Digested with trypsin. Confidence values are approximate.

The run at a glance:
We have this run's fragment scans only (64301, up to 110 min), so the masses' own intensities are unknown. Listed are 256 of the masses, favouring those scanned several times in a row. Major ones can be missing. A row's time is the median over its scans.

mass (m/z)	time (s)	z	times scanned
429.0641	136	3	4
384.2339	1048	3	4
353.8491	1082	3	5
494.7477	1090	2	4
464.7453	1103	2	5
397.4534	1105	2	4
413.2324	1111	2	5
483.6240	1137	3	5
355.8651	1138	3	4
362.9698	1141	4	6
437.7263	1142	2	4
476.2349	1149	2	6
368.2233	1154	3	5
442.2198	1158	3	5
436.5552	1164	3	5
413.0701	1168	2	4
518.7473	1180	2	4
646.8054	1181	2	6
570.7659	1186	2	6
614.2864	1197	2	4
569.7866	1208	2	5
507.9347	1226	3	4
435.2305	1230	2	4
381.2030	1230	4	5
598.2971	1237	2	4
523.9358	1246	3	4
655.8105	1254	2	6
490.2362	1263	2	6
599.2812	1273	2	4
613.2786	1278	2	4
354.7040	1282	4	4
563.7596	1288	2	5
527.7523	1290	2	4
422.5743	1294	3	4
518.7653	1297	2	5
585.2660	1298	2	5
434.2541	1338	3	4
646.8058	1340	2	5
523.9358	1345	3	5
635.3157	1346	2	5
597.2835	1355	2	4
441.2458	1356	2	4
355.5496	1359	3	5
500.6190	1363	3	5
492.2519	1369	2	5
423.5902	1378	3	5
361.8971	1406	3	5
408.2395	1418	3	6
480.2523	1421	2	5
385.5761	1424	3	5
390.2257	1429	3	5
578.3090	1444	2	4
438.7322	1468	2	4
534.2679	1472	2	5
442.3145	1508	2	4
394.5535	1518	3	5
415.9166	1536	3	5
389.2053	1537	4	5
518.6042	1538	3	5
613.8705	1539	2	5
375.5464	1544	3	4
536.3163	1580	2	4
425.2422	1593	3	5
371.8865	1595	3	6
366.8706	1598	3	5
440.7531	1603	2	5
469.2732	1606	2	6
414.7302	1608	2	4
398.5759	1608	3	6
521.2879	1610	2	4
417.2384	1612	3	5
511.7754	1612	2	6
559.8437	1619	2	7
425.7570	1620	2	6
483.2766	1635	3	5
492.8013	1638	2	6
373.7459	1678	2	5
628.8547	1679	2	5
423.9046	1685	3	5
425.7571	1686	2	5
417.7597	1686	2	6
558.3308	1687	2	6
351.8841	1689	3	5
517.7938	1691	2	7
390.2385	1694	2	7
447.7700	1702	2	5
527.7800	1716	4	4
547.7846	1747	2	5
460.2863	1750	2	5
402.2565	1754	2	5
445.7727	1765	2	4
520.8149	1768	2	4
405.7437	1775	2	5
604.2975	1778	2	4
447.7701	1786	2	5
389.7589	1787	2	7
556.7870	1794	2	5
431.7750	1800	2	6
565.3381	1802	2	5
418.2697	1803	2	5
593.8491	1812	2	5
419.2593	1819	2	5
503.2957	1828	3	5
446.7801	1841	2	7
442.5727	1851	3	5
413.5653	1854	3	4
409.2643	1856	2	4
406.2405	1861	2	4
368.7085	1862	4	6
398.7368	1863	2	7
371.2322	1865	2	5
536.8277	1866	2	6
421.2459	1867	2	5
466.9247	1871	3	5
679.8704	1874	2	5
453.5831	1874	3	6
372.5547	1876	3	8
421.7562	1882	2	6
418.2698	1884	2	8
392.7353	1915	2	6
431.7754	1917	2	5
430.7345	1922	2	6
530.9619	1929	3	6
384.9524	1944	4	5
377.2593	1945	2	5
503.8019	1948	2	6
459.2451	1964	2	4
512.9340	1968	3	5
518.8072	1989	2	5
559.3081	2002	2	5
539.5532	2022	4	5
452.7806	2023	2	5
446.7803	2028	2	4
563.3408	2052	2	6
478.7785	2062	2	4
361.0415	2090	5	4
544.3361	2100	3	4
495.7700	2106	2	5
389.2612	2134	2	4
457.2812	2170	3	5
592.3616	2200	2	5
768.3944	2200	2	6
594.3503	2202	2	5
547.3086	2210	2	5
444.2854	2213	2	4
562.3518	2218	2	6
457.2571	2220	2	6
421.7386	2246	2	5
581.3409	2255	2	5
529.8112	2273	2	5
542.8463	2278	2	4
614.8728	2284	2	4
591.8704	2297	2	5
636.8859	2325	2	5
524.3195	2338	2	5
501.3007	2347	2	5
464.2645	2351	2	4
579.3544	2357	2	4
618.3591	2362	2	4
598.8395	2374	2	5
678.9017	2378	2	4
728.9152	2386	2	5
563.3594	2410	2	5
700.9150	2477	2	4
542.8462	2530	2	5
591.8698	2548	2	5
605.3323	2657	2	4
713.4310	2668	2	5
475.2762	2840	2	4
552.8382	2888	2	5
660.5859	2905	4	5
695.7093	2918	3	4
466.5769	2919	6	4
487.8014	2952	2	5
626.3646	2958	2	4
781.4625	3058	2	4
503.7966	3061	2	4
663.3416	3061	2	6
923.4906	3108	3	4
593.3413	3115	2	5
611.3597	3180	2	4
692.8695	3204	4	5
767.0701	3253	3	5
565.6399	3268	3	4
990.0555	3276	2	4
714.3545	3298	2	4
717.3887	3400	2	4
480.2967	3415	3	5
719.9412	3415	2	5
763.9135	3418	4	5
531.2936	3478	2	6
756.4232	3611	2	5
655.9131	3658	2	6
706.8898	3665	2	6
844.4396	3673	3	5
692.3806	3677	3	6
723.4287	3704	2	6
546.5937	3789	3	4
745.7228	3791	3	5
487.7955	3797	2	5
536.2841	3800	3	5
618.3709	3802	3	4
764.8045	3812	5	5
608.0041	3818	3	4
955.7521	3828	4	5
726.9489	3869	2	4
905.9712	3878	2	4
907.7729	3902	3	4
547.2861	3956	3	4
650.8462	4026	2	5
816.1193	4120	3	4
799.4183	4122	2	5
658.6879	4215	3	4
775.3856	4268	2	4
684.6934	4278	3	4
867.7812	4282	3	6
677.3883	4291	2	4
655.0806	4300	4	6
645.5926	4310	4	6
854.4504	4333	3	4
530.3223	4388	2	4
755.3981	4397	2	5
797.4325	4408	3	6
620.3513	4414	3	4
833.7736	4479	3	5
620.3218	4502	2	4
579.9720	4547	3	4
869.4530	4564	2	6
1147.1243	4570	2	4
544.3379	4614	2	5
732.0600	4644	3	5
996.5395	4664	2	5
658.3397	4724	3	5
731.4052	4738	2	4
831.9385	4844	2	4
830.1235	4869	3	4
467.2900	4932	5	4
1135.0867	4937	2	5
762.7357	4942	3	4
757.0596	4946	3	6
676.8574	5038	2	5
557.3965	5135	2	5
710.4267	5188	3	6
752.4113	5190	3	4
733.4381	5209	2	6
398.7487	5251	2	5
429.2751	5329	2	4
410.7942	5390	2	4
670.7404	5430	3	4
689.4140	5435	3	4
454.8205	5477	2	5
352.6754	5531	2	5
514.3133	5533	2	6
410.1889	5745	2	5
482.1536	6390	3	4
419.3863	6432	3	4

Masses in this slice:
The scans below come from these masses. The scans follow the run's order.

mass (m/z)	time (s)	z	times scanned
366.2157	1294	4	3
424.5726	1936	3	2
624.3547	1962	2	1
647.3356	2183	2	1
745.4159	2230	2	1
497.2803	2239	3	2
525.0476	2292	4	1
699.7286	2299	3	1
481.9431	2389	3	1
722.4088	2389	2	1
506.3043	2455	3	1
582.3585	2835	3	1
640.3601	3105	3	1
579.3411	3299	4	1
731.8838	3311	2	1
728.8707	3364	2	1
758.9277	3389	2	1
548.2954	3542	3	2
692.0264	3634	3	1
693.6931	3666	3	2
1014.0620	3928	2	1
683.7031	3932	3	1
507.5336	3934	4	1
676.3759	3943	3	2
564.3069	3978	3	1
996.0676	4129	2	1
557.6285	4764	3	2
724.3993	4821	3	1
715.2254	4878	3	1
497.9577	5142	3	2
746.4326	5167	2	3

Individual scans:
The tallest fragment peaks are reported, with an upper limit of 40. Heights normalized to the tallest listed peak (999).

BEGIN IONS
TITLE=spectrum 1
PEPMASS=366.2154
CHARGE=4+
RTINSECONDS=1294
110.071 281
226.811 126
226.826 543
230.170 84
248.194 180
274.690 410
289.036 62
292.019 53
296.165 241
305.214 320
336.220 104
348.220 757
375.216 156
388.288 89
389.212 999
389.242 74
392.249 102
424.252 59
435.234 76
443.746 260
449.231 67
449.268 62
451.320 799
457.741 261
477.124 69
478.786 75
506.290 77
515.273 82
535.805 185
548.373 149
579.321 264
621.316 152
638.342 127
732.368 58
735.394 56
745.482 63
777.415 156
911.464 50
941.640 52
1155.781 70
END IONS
Peak identities: 451.320 [y1 +K[TMTpro]], 548.373 [y2 +P], 274.690 [y2(2+)], 478.786 [y5(2+) +DRH], 535.805 [y7(2+) +GG], 392.249 [b1 +[TMTpro]-S], 449.268 [b2 +G], 506.290 [b3 +G], 621.316 [b4 +D], 777.415 [b5 +R], 389.212 [b5(2+)], 457.741 [b6(2+) +H], 449.231 [b6-NH3(2+)], 110.071 [Imm-H], 305.214 [cleaved tag]
Match: [TMTpro]-SGGDRHPK[TMTpro]
Est. probability: 99%

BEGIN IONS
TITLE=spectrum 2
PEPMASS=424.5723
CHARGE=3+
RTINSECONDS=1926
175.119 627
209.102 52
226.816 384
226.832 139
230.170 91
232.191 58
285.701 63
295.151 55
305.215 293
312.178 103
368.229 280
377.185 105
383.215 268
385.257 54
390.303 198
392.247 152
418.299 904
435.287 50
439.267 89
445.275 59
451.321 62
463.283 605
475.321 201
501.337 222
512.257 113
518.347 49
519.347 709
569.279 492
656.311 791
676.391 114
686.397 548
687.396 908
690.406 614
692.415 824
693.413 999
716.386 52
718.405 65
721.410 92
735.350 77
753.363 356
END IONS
Peak identities: 175.119 [y1 +R], 312.178 [y2 +H], 383.215 [y3 +A], 512.257 [y4 +E], 569.279 [y5 +G], 656.311 [y6 +S], 753.363 [y7 +P], 377.185 [y7(2+)], 418.299 [b1 +[TMTpro]-L], 519.347 [b2 +T], 295.151 [y2-NH3], 735.350 [y7-H2O], 501.337 [b2-H2O], 390.303 [a1], 209.102 [int. AH], 305.215 [cleaved tag]
Match: [TMTpro]-LTPSGEAHR
Est. probability: 99%

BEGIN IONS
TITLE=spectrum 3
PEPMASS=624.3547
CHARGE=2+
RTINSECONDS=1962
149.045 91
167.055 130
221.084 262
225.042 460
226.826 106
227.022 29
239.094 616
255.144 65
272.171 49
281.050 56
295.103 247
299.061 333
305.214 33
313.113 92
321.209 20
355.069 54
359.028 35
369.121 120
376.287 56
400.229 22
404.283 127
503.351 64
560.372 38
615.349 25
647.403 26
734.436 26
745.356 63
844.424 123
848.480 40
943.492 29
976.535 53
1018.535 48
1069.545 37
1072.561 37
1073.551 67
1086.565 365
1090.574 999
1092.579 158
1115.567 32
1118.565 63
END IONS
Peak identities: 272.171 [y2 +PR], 400.229 [y3 +Q], 745.356 [y7], 844.424 [y8 +V], 404.283 [b1 +[TMTpro]-V], 503.351 [b2 +V], 560.372 [b3 +G], 647.403 [b4 +S], 734.436 [b5 +S], 848.480 [b6 +N], 976.535 [b7 +Q], 255.144 [y2-NH3], 376.287 [a1], 615.349 [prec-H2O(2+)], 305.214 [cleaved tag]
Match: [TMTpro]-VVGSSNQPR
Est. probability: 90%

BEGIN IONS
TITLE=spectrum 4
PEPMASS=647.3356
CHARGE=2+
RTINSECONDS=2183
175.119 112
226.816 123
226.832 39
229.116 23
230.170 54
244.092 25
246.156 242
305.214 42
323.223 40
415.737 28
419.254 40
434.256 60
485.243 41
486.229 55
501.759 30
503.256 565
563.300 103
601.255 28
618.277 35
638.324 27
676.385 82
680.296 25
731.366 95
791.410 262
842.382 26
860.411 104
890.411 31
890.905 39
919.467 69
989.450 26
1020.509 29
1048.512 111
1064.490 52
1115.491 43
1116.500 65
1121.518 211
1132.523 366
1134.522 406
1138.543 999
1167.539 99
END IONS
Peak identities: 175.119 [y1 +R], 246.156 [y2 +A], 503.256 [y4 +QE], 618.277 [y5 +D], 731.366 [y6 +L], 860.411 [y7 +E], 434.256 [b1 +[TMTpro]-E], 563.300 [b2 +E], 676.385 [b3 +L], 791.410 [b4 +D], 919.467 [b5 +Q], 1048.512 [b6 +E], 485.243 [y4-H2O], 486.229 [y4-NH3], 601.255 [y5-NH3], 1020.509 [a6], 638.324 [prec-H2O(2+)], 229.116 [int. LD], 244.092 [int. DQ], 305.214 [cleaved tag]
Match: [TMTpro]-EELDQEAR
Est. probability: 99%

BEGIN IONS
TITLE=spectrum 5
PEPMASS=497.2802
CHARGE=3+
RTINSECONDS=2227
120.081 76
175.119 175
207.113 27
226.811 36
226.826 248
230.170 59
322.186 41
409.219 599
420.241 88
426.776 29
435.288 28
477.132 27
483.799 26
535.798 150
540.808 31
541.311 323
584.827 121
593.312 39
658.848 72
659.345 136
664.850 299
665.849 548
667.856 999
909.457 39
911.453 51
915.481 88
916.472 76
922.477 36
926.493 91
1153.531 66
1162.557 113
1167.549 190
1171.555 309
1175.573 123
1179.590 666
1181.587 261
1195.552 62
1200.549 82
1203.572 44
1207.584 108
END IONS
Peak identities: 175.119 [y1 +R], 322.186 [y2 +F], 409.219 [y3 +S], 535.798 [y6(2+) +K[TMTpro]ND], 420.241 [b1 +[TMTpro]-D], 426.776 [b2(2+) +K[TMTpro]], 483.799 [b3(2+) +N], 541.311 [b4(2+) +D], 584.827 [b5(2+) +S], 120.081 [Imm-F]
Match: [TMTpro]-DK[TMTpro]NDSFR
Est. probability: 99%

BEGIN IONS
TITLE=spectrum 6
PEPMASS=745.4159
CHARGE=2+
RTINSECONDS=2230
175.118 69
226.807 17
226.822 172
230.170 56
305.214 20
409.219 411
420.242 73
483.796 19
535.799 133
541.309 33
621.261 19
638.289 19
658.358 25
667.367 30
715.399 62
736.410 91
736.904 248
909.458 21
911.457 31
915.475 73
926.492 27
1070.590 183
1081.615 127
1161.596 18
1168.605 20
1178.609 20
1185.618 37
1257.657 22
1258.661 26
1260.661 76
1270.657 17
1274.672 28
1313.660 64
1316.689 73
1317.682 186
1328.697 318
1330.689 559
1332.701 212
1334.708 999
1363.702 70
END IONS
The same neutral mass as scan 5, at another charge and at about the same time. Recurring here: that scan's b1, b4(2+), y1, y3 and y6(2+).
Peak identities: 175.118 [y1 +R], 409.219 [y3 +SF], 638.289 [y5 +ND], 1070.590 [y6 +K[TMTpro]], 535.799 [y6(2+)], 420.242 [b1 +[TMTpro]-D], 1081.615 [b4 +K[TMTpro]ND], 541.309 [b4(2+)], 658.358 [b6(2+) +SF], 621.261 [y5-NH3], 736.410 [prec-H2O(2+)], 736.904 [prec-NH3(2+)], 305.214 [cleaved tag]
Match: [TMTpro]-DK[TMTpro]NDSFR
Est. probability: 90%

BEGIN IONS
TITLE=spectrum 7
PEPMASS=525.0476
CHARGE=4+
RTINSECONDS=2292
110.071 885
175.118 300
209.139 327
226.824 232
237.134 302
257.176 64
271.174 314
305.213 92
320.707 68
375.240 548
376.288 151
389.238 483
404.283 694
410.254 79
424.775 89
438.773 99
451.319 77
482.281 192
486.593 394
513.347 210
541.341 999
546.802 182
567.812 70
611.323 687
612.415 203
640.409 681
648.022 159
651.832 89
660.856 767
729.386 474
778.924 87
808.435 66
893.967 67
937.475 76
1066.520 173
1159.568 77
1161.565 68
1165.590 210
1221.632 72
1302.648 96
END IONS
Peak identities: 175.118 [y1 +R], 410.254 [y4(2+) +PK[TMTpro]D], 482.281 [y6(2+) +GS], 546.802 [y7(2+) +E], 1221.632 [y8 +E], 611.323 [y8(2+)], 660.856 [y9(2+) +V], 729.386 [y10(2+) +H], 486.593 [y10(3+)], 778.924 [y11(2+) +V], 404.283 [b1 +[TMTpro]-V], 541.341 [b2 +H], 271.174 [b2(2+)], 640.409 [b3 +V], 320.707 [b3(2+)], 389.238 [b4(2+) +H], 438.773 [b5(2+) +V], 567.812 [b7(2+) +EE], 376.288 [a1], 513.347 [a2], 612.415 [a3], 209.139 [int. HV-CO], 237.134 [int. HV], 110.071 [Imm-H], 305.213 [cleaved tag]
Match: [TMTpro]-VHVHVEEGSPK[TMTpro]DR
Est. probability: 99%

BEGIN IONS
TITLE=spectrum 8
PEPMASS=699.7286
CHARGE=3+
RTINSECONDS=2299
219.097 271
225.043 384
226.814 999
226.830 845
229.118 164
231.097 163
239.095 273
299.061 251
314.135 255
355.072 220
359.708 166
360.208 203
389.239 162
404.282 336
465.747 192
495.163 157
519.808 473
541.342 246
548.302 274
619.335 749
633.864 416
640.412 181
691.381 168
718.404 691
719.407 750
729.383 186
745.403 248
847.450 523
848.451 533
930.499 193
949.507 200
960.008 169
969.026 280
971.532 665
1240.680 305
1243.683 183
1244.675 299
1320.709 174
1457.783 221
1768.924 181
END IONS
Same neutral mass as scan 7, at another charge and at about the same time. The peaks in common include scan 7's b1, b2, b3, b4(2+) and y10(2+).
Peak identities: 1320.709 [y9], 1457.783 [y10 +H], 729.383 [y10(2+)], 847.450 [y12(2+) +HV], 404.282 [b1 +[TMTpro]-V], 541.342 [b2 +H], 640.412 [b3 +V], 389.239 [b4(2+) +H]
Match: [TMTpro]-VHVHVEEGSPK[TMTpro]DR
Est. probability: 90%

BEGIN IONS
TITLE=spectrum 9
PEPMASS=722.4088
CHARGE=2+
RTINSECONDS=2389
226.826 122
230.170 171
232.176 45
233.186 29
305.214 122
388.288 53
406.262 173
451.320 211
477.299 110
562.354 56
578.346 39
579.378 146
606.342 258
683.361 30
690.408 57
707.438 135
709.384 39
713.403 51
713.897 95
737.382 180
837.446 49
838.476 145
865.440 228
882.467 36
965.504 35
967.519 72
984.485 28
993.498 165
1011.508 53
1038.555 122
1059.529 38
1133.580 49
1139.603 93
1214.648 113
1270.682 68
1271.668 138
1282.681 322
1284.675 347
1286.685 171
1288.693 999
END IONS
Peak identities: 451.320 [y1 +K[TMTpro]], 579.378 [y2 +Q], 707.438 [y3 +Q], 838.476 [y4 +M], 967.519 [y5 +E], 1038.555 [y6 +A], 406.262 [b1 +[TMTpro]-T], 477.299 [b2 +A], 606.342 [b3 +E], 737.382 [b4 +M], 865.440 [b5 +Q], 993.498 [b6 +Q], 562.354 [y2-NH3], 690.408 [y3-NH3], 578.346 [a3], 709.384 [a4], 837.446 [a5], 965.504 [a6], 713.403 [prec-H2O(2+)], 713.897 [prec-NH3(2+)], 305.214 [cleaved tag]
Match: [TMTpro]-TAEMQQK[TMTpro]
Est. probability: 99%

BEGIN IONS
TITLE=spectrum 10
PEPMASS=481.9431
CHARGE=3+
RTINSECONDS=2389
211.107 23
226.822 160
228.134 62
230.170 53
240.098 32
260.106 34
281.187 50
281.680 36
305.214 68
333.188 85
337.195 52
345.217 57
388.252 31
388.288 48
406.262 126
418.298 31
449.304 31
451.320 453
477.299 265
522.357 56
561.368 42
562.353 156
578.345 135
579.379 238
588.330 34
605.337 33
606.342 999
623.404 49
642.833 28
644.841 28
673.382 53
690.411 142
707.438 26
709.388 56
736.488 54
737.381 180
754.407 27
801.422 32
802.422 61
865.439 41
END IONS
The same neutral mass as scan 9, at another charge and at about the same time. Recurring here: scan 9's b1, b2, b3, b4, b5, y1, y2 and y3.
Peak identities: 451.320 [y1 +K[TMTpro]], 579.379 [y2 +Q], 707.438 [y3 +Q], 406.262 [b1 +[TMTpro]-T], 477.299 [b2 +A], 606.342 [b3 +E], 737.381 [b4 +M], 865.439 [b5 +Q], 561.368 [y2-H2O], 562.353 [y2-NH3], 281.680 [y2-NH3(2+)], 690.411 [y3-NH3], 588.330 [b3-H2O], 449.304 [a2], 578.345 [a3], 709.388 [a4], 260.106 [int. MQ], 305.214 [cleaved tag]
Match: [TMTpro]-TAEMQQK[TMTpro]
Est. probability: 99%

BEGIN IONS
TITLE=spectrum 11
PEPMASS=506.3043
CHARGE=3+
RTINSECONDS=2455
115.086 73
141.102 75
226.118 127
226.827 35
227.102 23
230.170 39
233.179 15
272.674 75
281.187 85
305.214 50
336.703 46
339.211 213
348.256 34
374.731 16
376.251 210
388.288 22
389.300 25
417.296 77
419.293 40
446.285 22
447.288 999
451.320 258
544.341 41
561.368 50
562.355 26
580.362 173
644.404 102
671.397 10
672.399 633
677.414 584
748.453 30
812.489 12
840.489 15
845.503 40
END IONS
Peak identities: 451.320 [y1 +K[TMTpro]], 580.362 [y2 +E], 677.414 [y3 +P], 339.211 [y3(2+)], 748.453 [y4 +A], 374.731 [y4(2+)], 845.503 [y5 +P], 376.251 [b1 +[TMTpro]-A], 447.288 [b2 +A], 544.341 [b3 +P], 672.399 [b4 +Q], 840.489 [b6 +PA], 562.355 [y2-H2O], 348.256 [a1], 419.293 [a2], 644.404 [a4], 812.489 [a6], 226.118 [int. PQ], 227.102 [int. PE], 305.214 [cleaved tag]
Match: [TMTpro]-AAPQPAPEK[TMTpro]
Est. probability: 99%

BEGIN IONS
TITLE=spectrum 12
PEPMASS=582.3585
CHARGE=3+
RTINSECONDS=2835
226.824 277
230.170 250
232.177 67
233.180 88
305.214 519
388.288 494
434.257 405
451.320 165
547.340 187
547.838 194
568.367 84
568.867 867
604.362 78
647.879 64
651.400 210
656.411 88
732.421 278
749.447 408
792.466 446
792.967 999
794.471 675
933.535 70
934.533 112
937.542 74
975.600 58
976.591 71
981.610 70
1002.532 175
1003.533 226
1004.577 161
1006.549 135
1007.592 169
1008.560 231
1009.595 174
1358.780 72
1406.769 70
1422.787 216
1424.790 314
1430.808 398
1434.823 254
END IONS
Peak identities: 451.320 [y1 +K[TMTpro]], 651.400 [y3 +AE], 656.411 [y6(2+) +LK[TMTpro]D], 434.257 [b1 +[TMTpro]-E], 547.340 [b2 +L], 547.838 [b4(2+) +K[TMTpro]D], 647.879 [b6(2+) +AE], 305.214 [cleaved tag]
Match: [TMTpro]-ELK[TMTpro]DAEK[TMTpro]
Est. probability: 40%

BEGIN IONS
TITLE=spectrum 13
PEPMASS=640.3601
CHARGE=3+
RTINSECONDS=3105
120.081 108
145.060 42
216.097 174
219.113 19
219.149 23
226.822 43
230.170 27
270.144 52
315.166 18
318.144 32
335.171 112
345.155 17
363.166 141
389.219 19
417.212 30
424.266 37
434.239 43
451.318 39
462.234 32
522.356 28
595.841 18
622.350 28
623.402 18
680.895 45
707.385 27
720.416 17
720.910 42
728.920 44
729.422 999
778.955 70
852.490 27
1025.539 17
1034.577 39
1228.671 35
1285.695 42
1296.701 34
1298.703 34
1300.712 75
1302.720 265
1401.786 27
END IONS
Peak identities: 451.318 [y1 +K[TMTpro]], 522.356 [y2 +A], 623.402 [y3 +T], 1034.577 [y7], 595.841 [y8(2+) +R], 680.895 [y10(2+) +GI], 729.422 [y11(2+) +P], 778.955 [y12(2+) +V], 852.490 [y13(2+) +F], 145.060 [b2 +SG], 216.097 [b3 +A], 363.166 [b4 +F], 462.234 [b5 +V], 720.416 [y11-H2O(2+)], 720.910 [y11-NH3(2+)], 345.155 [b4-H2O], 335.171 [a4], 434.239 [a5], 219.113 [int. AF], 424.266 [int. PGIR], 120.081 [Imm-F]
Match: SGAFVPGIRPGEQTAK[TMTpro]
Est. probability: 99%

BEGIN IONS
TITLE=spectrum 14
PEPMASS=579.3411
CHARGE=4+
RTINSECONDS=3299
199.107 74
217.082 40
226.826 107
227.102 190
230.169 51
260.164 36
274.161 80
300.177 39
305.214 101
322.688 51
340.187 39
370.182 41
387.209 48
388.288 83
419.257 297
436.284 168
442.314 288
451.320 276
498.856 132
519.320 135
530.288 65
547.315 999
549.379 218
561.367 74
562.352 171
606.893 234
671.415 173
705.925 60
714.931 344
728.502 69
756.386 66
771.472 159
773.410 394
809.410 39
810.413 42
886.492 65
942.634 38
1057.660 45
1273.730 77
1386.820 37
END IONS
Peak identities: 451.320 [y1 +K[TMTpro]], 442.314 [y2(2+) +K[TMTpro]], 498.856 [y3(2+) +I], 549.379 [y4(2+) +T], 606.893 [y5(2+) +D], 671.415 [y6(2+) +E], 714.931 [y7(2+) +S], 771.472 [y8(2+) +L], 419.257 [b1 +[TMTpro]-N], 547.315 [b2 +Q], 773.410 [b4 +PE], 886.492 [b5 +L], 705.925 [y7-H2O(2+)], 530.288 [b2-NH3], 756.386 [b4-NH3], 519.320 [a2], 199.107 [int. PE-CO], 217.082 [int. SE], 227.102 [int. PE], 340.187 [int. PEL], 305.214 [cleaved tag]
Match: [TMTpro]-NQPELSEDTIK[TMTpro]K[TMTpro]
Est. probability: 99%

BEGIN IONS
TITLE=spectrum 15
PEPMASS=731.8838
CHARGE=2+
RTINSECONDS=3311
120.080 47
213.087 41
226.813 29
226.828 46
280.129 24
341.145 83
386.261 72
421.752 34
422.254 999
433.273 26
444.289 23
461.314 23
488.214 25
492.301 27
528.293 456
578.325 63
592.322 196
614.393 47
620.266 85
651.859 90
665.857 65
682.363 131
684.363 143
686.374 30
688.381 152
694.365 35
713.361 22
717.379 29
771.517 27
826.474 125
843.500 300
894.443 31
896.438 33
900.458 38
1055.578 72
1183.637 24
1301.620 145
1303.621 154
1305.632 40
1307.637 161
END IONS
Peak identities: 280.129 [y3 +FGG], 620.266 [y6 +PDQ], 461.314 [b1 +[TMTpro]-R], 843.500 [b5], 422.254 [b5(2+)], 1055.578 [b7 +PD], 528.293 [b7(2+)], 1183.637 [b8 +Q], 592.322 [b8(2+)], 665.857 [b9(2+) +F], 694.365 [b10(2+) +G], 614.393 [b3-NH3], 826.474 [b5-NH3], 213.087 [int. PD], 341.145 [int. PDQ], 488.214 [int. PDQF], 120.080 [Imm-F]
Match: [TMTpro]-RLGPDPDQFGG
Est. probability: 99%

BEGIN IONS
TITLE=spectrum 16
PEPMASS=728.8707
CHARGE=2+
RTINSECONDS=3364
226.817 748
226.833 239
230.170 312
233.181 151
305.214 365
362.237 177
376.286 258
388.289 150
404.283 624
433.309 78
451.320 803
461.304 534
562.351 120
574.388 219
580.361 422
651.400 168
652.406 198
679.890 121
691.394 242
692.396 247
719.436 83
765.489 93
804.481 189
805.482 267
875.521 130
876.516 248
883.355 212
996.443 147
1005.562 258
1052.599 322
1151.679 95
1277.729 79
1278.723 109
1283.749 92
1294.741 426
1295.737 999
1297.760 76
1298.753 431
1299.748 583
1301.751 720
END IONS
Peak identities: no ion series assigned
Match: no reliable match
Seems to contain ions of: [TMTpro]-VGTELAEK[TMTpro], 2+, precursor 727.94. Ions: 451.320 [y1], 461.304 [b2], 562.351 [b3], 580.361 [y2], 651.400 [y3], 691.394 [b4], 804.481 [b5], 875.521 [b6]

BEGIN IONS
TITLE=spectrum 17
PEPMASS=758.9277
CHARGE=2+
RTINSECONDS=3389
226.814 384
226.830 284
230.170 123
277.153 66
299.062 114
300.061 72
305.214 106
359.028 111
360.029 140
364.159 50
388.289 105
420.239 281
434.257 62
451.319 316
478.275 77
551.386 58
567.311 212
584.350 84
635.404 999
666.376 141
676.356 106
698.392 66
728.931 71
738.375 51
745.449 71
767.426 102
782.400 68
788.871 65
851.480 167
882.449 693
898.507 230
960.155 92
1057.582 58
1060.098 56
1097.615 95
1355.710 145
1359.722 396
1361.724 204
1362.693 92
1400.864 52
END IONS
Peak identities: 451.319 [y1 +K[TMTpro]], 635.404 [y3 +PS], 851.480 [y5 +TD], 1097.615 [y7 +FV], 420.239 [b1 +[TMTpro]-D], 567.311 [b2 +F], 666.376 [b3 +V], 767.426 [b4 +T], 882.449 [b5 +D], 305.214 [cleaved tag]
Match: [TMTpro]-DFVTDPSK[TMTpro]
Est. probability: 98%

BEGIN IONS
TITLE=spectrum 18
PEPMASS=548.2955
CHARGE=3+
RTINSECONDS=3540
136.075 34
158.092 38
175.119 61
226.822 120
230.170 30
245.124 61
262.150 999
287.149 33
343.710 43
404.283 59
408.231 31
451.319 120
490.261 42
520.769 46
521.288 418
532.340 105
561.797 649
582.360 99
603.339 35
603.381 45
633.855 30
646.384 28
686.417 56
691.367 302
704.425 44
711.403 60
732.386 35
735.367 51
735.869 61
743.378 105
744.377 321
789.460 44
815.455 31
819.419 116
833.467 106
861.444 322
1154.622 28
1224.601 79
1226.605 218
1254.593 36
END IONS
Peak identities: 175.119 [y1 +R], 262.150 [y2 +S], 490.261 [y4 +LD], 603.339 [y5 +L], 732.386 [y6 +E], 819.419 [y7 +S], 561.797 [y9(2+) +FR], 521.288 [b2 +[TMTpro]-TD], 520.769 [b6(2+)], 633.855 [b8(2+) +LL], 691.367 [b9(2+) +D], 158.092 [y1-NH3], 245.124 [y2-NH3]
Match: [TMTpro]-TDFRSELLDSR
Est. probability: 99%

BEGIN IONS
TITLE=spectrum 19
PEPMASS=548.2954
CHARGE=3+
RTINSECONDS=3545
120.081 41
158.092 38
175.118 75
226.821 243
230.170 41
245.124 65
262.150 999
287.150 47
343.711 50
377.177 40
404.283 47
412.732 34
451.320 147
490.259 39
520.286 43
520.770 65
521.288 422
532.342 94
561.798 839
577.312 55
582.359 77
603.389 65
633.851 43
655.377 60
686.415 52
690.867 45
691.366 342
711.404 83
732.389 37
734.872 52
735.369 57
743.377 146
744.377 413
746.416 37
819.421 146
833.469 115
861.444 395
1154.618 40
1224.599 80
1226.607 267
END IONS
Same precursor as scan 18 and at about the same time. Shared peaks include that scan's b8(2+), b9(2+), y1, y2, y4, y6, y7 and y9(2+).
Peak identities: 175.118 [y1 +R], 262.150 [y2 +S], 377.177 [y3 +D], 490.259 [y4 +L], 732.389 [y6 +EL], 819.421 [y7 +S], 561.798 [y9(2+) +FR], 521.288 [b2 +[TMTpro]-TD], 412.732 [b4(2+) +FR], 520.770 [b6(2+) +SE], 577.312 [b7(2+) +L], 633.851 [b8(2+) +L], 691.366 [b9(2+) +D], 158.092 [y1-NH3], 245.124 [y2-NH3], 120.081 [Imm-F]
Match: [TMTpro]-TDFRSELLDSR
Est. probability: 99%

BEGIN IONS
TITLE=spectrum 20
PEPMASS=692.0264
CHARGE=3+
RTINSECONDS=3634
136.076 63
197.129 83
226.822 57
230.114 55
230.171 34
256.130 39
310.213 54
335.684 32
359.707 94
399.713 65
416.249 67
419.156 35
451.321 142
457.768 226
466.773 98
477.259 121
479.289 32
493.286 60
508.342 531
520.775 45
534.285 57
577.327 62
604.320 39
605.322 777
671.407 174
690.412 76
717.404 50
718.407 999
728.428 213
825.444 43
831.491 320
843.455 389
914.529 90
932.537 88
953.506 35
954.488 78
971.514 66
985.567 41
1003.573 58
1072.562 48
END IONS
Peak identities: 335.684 [b3(2+) +[TMTpro]-HNN], 399.713 [b4(2+) +Q], 520.775 [b6(2+) +LE]
Match: [TMTpro]-HNNQLEVVAMSGDLSR
Est. probability: 60%

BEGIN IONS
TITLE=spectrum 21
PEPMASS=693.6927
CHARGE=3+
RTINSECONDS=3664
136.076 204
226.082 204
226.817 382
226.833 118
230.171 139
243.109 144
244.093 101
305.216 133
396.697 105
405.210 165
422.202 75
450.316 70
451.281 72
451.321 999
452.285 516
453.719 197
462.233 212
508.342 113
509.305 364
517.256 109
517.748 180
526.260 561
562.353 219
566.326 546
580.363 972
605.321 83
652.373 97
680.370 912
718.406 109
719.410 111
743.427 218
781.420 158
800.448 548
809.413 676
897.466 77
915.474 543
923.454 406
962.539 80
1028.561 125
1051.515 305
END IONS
Peak identities: 451.321 [y1 +K[TMTpro]], 580.363 [y2 +E], 743.427 [y3 +Y], 800.448 [y4 +G], 915.474 [y5 +D], 1028.561 [y6 +L], 452.285 [b1 +[TMTpro]-F], 509.305 [b2 +G], 566.326 [b3 +G], 680.370 [b4 +N], 809.413 [b5 +E], 923.454 [b6 +N], 1051.515 [b7 +Q], 562.353 [y2-H2O], 897.466 [y5-H2O], 652.373 [a4], 781.420 [a5], 226.082 [int. NE-H2O], 243.109 [int. NQ], 244.093 [int. NE], 136.076 [Imm-Y], 305.216 [cleaved tag]
Match: [TMTpro]-FGGNENQLDGYEK[TMTpro]
Est. probability: 99%

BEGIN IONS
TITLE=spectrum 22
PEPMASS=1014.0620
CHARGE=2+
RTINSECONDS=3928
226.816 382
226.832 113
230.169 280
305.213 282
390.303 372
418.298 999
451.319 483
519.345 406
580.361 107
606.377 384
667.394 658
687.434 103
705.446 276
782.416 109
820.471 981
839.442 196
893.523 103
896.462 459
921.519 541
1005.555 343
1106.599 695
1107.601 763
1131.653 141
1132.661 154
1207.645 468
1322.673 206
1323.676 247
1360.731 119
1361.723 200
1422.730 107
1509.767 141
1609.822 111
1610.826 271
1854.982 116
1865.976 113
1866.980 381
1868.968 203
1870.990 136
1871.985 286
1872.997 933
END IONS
Peak identities: 451.319 [y1 +K[TMTpro]], 580.361 [y2 +E], 667.394 [y3 +S], 782.416 [y4 +D], 839.442 [y5 +G], 896.462 [y6 +G], 1106.599 [y8 +PL], 1207.645 [y9 +T], 1322.673 [y10 +D], 1609.822 [y13 +TSV], 418.298 [b1 +[TMTpro]-I], 519.345 [b2 +T], 606.377 [b3 +S], 705.446 [b4 +V], 820.471 [b5 +D], 921.519 [b6 +T], 1131.653 [b8 +PL], 1360.731 [b11 +GGD], 687.434 [b4-H2O], 390.303 [a1], 893.523 [a6], 1005.555 [prec-NH3(2+)], 305.213 [cleaved tag], 1107.601 [y8 13C], 1132.661 [b8 13C], 1323.676 [y10 13C]
Match: [TMTpro]-ITSVDTPLGGDSEK[TMTpro]
Est. probability: 99%

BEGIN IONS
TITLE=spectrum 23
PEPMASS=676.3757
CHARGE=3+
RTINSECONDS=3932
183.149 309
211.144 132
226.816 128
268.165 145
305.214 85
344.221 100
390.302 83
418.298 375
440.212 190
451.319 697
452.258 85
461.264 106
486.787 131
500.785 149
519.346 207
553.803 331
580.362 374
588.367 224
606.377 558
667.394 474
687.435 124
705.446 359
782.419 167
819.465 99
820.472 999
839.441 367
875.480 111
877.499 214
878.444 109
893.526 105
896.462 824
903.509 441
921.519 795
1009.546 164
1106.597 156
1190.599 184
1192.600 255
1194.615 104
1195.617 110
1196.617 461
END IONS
Same neutral mass as scan 22, at another charge and at about the same time. The peaks in common include that scan's b6, y1, y2, y3, y4, y5, y6 and y8.
Peak identities: 451.319 [y1 +K[TMTpro]], 580.362 [y2 +E], 667.394 [y3 +S], 782.419 [y4 +D], 839.441 [y5 +G], 896.462 [y6 +G], 1009.546 [y7 +L], 1106.597 [y8 +P], 553.803 [y8(2+)], 418.298 [b1 +[TMTpro]-I], 519.346 [b2 +T], 606.377 [b3 +S], 705.446 [b4 +V], 820.472 [b5 +D], 921.519 [b6 +T], 878.444 [y6-H2O], 588.367 [b3-H2O], 687.435 [b4-H2O], 903.509 [b6-H2O], 390.302 [a1], 893.526 [a6], 183.149 [int. PL-CO], 211.144 [int. PL], 268.165 [int. PLG], 440.212 [int. PLGGD], 305.214 [cleaved tag]
Match: [TMTpro]-ITSVDTPLGGDSEK[TMTpro]
Est. probability: 99%

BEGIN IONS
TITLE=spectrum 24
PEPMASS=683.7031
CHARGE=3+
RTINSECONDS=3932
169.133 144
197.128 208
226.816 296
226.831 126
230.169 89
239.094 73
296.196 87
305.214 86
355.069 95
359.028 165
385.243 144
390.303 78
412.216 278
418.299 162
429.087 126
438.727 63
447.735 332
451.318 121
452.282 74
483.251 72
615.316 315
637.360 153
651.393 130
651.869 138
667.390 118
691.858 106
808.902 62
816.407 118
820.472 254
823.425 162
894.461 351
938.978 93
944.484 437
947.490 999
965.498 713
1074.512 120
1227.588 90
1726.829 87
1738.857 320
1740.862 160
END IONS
Peak identities: 451.318 [y1 +K[TMTpro]], 667.390 [y3 +SE], 615.316 [y9(2+)], 816.407 [y13(2+)], 418.299 [b1 +[TMTpro]-I], 820.472 [b5], 390.303 [a1], 305.214 [cleaved tag]
Match: [TMTpro]-ITSVDTPLGGDSEK[TMTpro] + a sodium ion in place of a proton (+21.982 Da) (site open)
Est. probability: 40%

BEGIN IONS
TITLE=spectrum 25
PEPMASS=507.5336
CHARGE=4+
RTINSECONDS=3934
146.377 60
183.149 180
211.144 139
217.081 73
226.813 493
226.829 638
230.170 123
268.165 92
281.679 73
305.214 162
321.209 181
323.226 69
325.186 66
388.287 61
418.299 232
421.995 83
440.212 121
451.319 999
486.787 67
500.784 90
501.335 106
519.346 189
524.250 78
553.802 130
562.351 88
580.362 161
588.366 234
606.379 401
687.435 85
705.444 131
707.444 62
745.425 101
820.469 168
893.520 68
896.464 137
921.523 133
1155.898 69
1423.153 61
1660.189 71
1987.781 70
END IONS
The same neutral mass as scan 23, at another charge and at about the same time. The peaks in common include scan 23's b3, b4, b5, b6, y1, y2, y6 and y8(2+).
Peak identities: 451.319 [y1 +K[TMTpro]], 580.362 [y2 +E], 896.464 [y6], 553.802 [y8(2+) +PL], 418.299 [b1 +[TMTpro]-I], 519.346 [b2 +T], 606.379 [b3 +S], 705.444 [b4 +V], 820.469 [b5 +D], 921.523 [b6 +T], 562.351 [y2-H2O], 281.679 [y2-H2O(2+)], 501.335 [b2-H2O], 588.366 [b3-H2O], 687.435 [b4-H2O], 893.520 [a6], 183.149 [int. PL-CO], 211.144 [int. PL], 217.081 [int. DT], 268.165 [int. PLG], 325.186 [int. PLGG], 440.212 [int. PLGGD], 305.214 [cleaved tag]
Match: [TMTpro]-ITSVDTPLGGDSEK[TMTpro]
Est. probability: 99%

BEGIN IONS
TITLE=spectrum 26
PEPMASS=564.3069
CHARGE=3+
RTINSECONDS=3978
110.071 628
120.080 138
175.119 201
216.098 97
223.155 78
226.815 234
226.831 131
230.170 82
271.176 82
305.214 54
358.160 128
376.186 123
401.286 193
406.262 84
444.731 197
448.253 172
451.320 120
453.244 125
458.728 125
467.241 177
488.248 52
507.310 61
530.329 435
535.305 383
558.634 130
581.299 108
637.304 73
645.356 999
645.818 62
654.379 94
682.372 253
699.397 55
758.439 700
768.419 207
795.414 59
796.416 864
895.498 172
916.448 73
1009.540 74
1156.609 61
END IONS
Peak identities: 175.119 [y1 +R], 401.286 [y3 +II], 530.329 [y4 +E], 645.356 [y5 +D], 758.439 [y6 +I], 895.498 [y7 +H], 448.253 [y7(2+)], 1009.540 [y8 +N], 1156.609 [y9 +F], 406.262 [b1 +[TMTpro]-T], 535.305 [b2 +E], 682.372 [b3 +F], 796.416 [b4 +N], 467.241 [b5(2+) +H], 581.299 [b7(2+) +ID], 645.818 [b8(2+) +E], 271.176 [y2-NH3], 916.448 [b5-NH3], 458.728 [b5-NH3(2+)], 637.304 [b8-NH3(2+)], 507.310 [a2], 654.379 [a3], 768.419 [a4], 558.634 [prec-NH3(3+)], 358.160 [int. IDE], 110.071 [Imm-H], 120.080 [Imm-F], 305.214 [cleaved tag]
Match: [TMTpro]-TEFNHIDEIIR
Est. probability: 99%

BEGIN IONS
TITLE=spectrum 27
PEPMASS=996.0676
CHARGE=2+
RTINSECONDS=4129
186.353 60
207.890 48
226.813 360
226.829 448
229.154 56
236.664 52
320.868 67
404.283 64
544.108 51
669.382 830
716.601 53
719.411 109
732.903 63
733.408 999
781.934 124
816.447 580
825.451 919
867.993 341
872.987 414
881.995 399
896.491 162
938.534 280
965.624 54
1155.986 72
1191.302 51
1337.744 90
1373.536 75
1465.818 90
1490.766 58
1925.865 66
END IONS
Peak identities: 229.154 [y2 +LP], 404.283 [b1 +[TMTpro]-V], 965.624 [b3 +EK[TMTpro]], 1337.744 [b7], 669.382 [b7(2+)], 1465.818 [b8 +Q], 733.408 [b8(2+)], 781.934 [b9(2+) +P], 825.451 [b10(2+) +S], 881.995 [b11(2+) +I], 938.534 [b12(2+) +L], 816.447 [b10-H2O(2+)], 872.987 [b11-H2O(2+)]
Match: [TMTpro]-VEK[TMTpro]EGADQPSILP
Est. probability: 99%

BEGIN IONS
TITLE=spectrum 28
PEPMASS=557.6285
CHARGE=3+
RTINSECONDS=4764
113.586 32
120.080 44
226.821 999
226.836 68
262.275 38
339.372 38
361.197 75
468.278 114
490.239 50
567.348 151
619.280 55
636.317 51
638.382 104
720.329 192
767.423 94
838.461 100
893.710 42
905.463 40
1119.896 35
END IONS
Peak identities: 361.197 [y2 +WR], 490.239 [y3 +E], 619.280 [y4 +E], 720.329 [y5 +T], 468.278 [b1 +[TMTpro]-Y], 567.348 [b2 +V], 638.382 [b3 +A], 767.423 [b4 +E], 838.461 [b5 +A]
Match: [TMTpro]-YVAEAITEEWR
Est. probability: 99%

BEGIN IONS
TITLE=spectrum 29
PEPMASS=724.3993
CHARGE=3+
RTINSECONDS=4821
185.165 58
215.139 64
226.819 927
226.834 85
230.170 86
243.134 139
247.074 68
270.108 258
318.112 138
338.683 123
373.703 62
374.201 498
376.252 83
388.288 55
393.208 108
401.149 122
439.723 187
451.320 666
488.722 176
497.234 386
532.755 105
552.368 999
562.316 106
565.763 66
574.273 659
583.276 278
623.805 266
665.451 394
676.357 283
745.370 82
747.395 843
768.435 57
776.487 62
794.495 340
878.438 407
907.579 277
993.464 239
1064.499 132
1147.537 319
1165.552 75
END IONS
Peak identities: 451.320 [y1 +K[TMTpro]], 552.368 [y2 +T], 665.451 [y3 +I], 794.495 [y4 +E], 907.579 [y5 +L], 376.252 [b1 +[TMTpro]-A], 562.316 [b3 +GQ[Deamidated]], 676.357 [b4 +N], 747.395 [b5 +A], 878.438 [b6 +M], 993.464 [b7 +D], 1064.499 [b8 +A], 1165.552 [b9 +T], 776.487 [y4-H2O], 1147.537 [b9-H2O], 215.139 [int. IT], 243.134 [int. LE], 247.074 [int. MD], 318.112 [int. AMD]
Match: [TMTpro]-AGQ[Deamidated]NAMDATVLEITK[TMTpro]
Est. probability: 95%

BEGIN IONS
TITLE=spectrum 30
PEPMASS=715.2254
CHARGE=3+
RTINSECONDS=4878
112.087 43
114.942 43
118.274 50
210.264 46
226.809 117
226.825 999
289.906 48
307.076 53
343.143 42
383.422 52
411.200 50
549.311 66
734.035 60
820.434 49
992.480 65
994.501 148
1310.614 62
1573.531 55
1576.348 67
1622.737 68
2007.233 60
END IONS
Peak identities: no ion series assigned
Match: no reliable match

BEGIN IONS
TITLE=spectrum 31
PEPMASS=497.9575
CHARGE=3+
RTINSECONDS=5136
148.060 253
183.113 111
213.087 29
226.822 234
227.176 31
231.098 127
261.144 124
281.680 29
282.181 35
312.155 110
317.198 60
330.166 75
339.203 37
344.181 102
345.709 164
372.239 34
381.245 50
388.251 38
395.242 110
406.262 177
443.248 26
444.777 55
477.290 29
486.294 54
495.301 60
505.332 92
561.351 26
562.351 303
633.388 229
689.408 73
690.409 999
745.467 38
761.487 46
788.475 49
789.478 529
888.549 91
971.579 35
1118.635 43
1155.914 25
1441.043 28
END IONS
Peak identities: 148.060 [y1 +E], 261.144 [y2 +L], 406.262 [b1 +[TMTpro]-T], 505.332 [b2 +V], 562.351 [b3 +G], 633.388 [b4 +A], 690.409 [b5 +G], 789.478 [b6 +V], 888.549 [b7 +V], 1118.635 [b9 +TE], 971.579 [b8-H2O], 761.487 [a6], 213.087 [int. TE-H2O], 227.176 [int. IL], 231.098 [int. TE], 312.155 [int. VTE-H2O], 330.166 [int. VTE], 344.181 [int. TEI], 443.248 [int. VTEI]
Match: [TMTpro]-TVGAGVVTEILE
Est. probability: 99%

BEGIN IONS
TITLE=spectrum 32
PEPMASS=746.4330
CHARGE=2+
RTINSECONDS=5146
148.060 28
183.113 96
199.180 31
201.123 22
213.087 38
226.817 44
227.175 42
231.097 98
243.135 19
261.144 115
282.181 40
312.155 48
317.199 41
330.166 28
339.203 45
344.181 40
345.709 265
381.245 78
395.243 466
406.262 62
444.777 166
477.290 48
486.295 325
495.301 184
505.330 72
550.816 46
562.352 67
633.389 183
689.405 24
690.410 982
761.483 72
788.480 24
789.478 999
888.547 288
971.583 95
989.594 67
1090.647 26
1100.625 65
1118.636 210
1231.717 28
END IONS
The same neutral mass as scan 31, at another charge and at about the same time. Recurring here: that scan's b3, b4, b5, b6, b7, b9, y1 and y2.
Peak identities: 148.060 [y1 +E], 261.144 [y2 +L], 406.262 [b1 +[TMTpro]-T], 505.330 [b2 +V], 562.352 [b3 +G], 633.389 [b4 +A], 690.410 [b5 +G], 789.478 [b6 +V], 888.547 [b7 +V], 989.594 [b8 +T], 1118.636 [b9 +E], 1231.717 [b10 +I], 243.135 [y2-H2O], 971.583 [b8-H2O], 1100.625 [b9-H2O], 761.483 [a6], 1090.647 [a9], 183.113 [int. VT-H2O], 199.180 [int. IL-CO], 201.123 [int. VT], 213.087 [int. TE-H2O], 227.175 [int. IL], 231.097 [int. TE], 312.155 [int. VTE-H2O], 330.166 [int. VTE], 344.181 [int. TEI]
Match: [TMTpro]-TVGAGVVTEILE
Est. probability: 99%

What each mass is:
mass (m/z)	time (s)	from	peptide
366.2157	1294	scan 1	[TMTpro]-SGGDRHPK[TMTpro]
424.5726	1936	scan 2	[TMTpro]-LTPSGEAHR
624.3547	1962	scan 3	[TMTpro]-VVGSSNQPR
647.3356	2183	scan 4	[TMTpro]-EELDQEAR
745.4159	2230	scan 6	[TMTpro]-DK[TMTpro]NDSFR
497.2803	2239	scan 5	[TMTpro]-DK[TMTpro]NDSFR
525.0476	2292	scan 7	[TMTpro]-VHVHVEEGSPK[TMTpro]DR
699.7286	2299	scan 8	[TMTpro]-VHVHVEEGSPK[TMTpro]DR
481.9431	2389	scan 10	[TMTpro]-TAEMQQK[TMTpro]
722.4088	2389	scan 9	[TMTpro]-TAEMQQK[TMTpro]
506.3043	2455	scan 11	[TMTpro]-AAPQPAPEK[TMTpro]
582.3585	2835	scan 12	[TMTpro]-ELK[TMTpro]DAEK[TMTpro] (only a guess)
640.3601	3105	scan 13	SGAFVPGIRPGEQTAK[TMTpro]
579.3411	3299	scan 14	[TMTpro]-NQPELSEDTIK[TMTpro]K[TMTpro]
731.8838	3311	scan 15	[TMTpro]-RLGPDPDQFGG
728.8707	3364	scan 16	no label
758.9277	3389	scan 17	[TMTpro]-DFVTDPSK[TMTpro]
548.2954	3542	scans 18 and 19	[TMTpro]-TDFRSELLDSR
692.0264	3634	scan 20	[TMTpro]-HNNQLEVVAMSGDLSR (uncertain)
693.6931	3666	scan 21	[TMTpro]-FGGNENQLDGYEK[TMTpro]
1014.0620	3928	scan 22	[TMTpro]-ITSVDTPLGGDSEK[TMTpro]
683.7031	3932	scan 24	[TMTpro]-ITSVDTPLGGDSEK[TMTpro], carrying a sodium ion in place of a proton (+21.982 Da) at an undetermined site (only a guess)
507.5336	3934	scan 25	[TMTpro]-ITSVDTPLGGDSEK[TMTpro]
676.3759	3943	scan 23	[TMTpro]-ITSVDTPLGGDSEK[TMTpro]
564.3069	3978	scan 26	[TMTpro]-TEFNHIDEIIR
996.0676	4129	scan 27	[TMTpro]-VEK[TMTpro]EGADQPSILP
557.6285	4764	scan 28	[TMTpro]-YVAEAITEEWR
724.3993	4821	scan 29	[TMTpro]-AGQ[Deamidated]NAMDATVLEITK[TMTpro]
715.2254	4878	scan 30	no label
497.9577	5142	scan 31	[TMTpro]-TVGAGVVTEILE
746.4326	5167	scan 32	[TMTpro]-TVGAGVVTEILE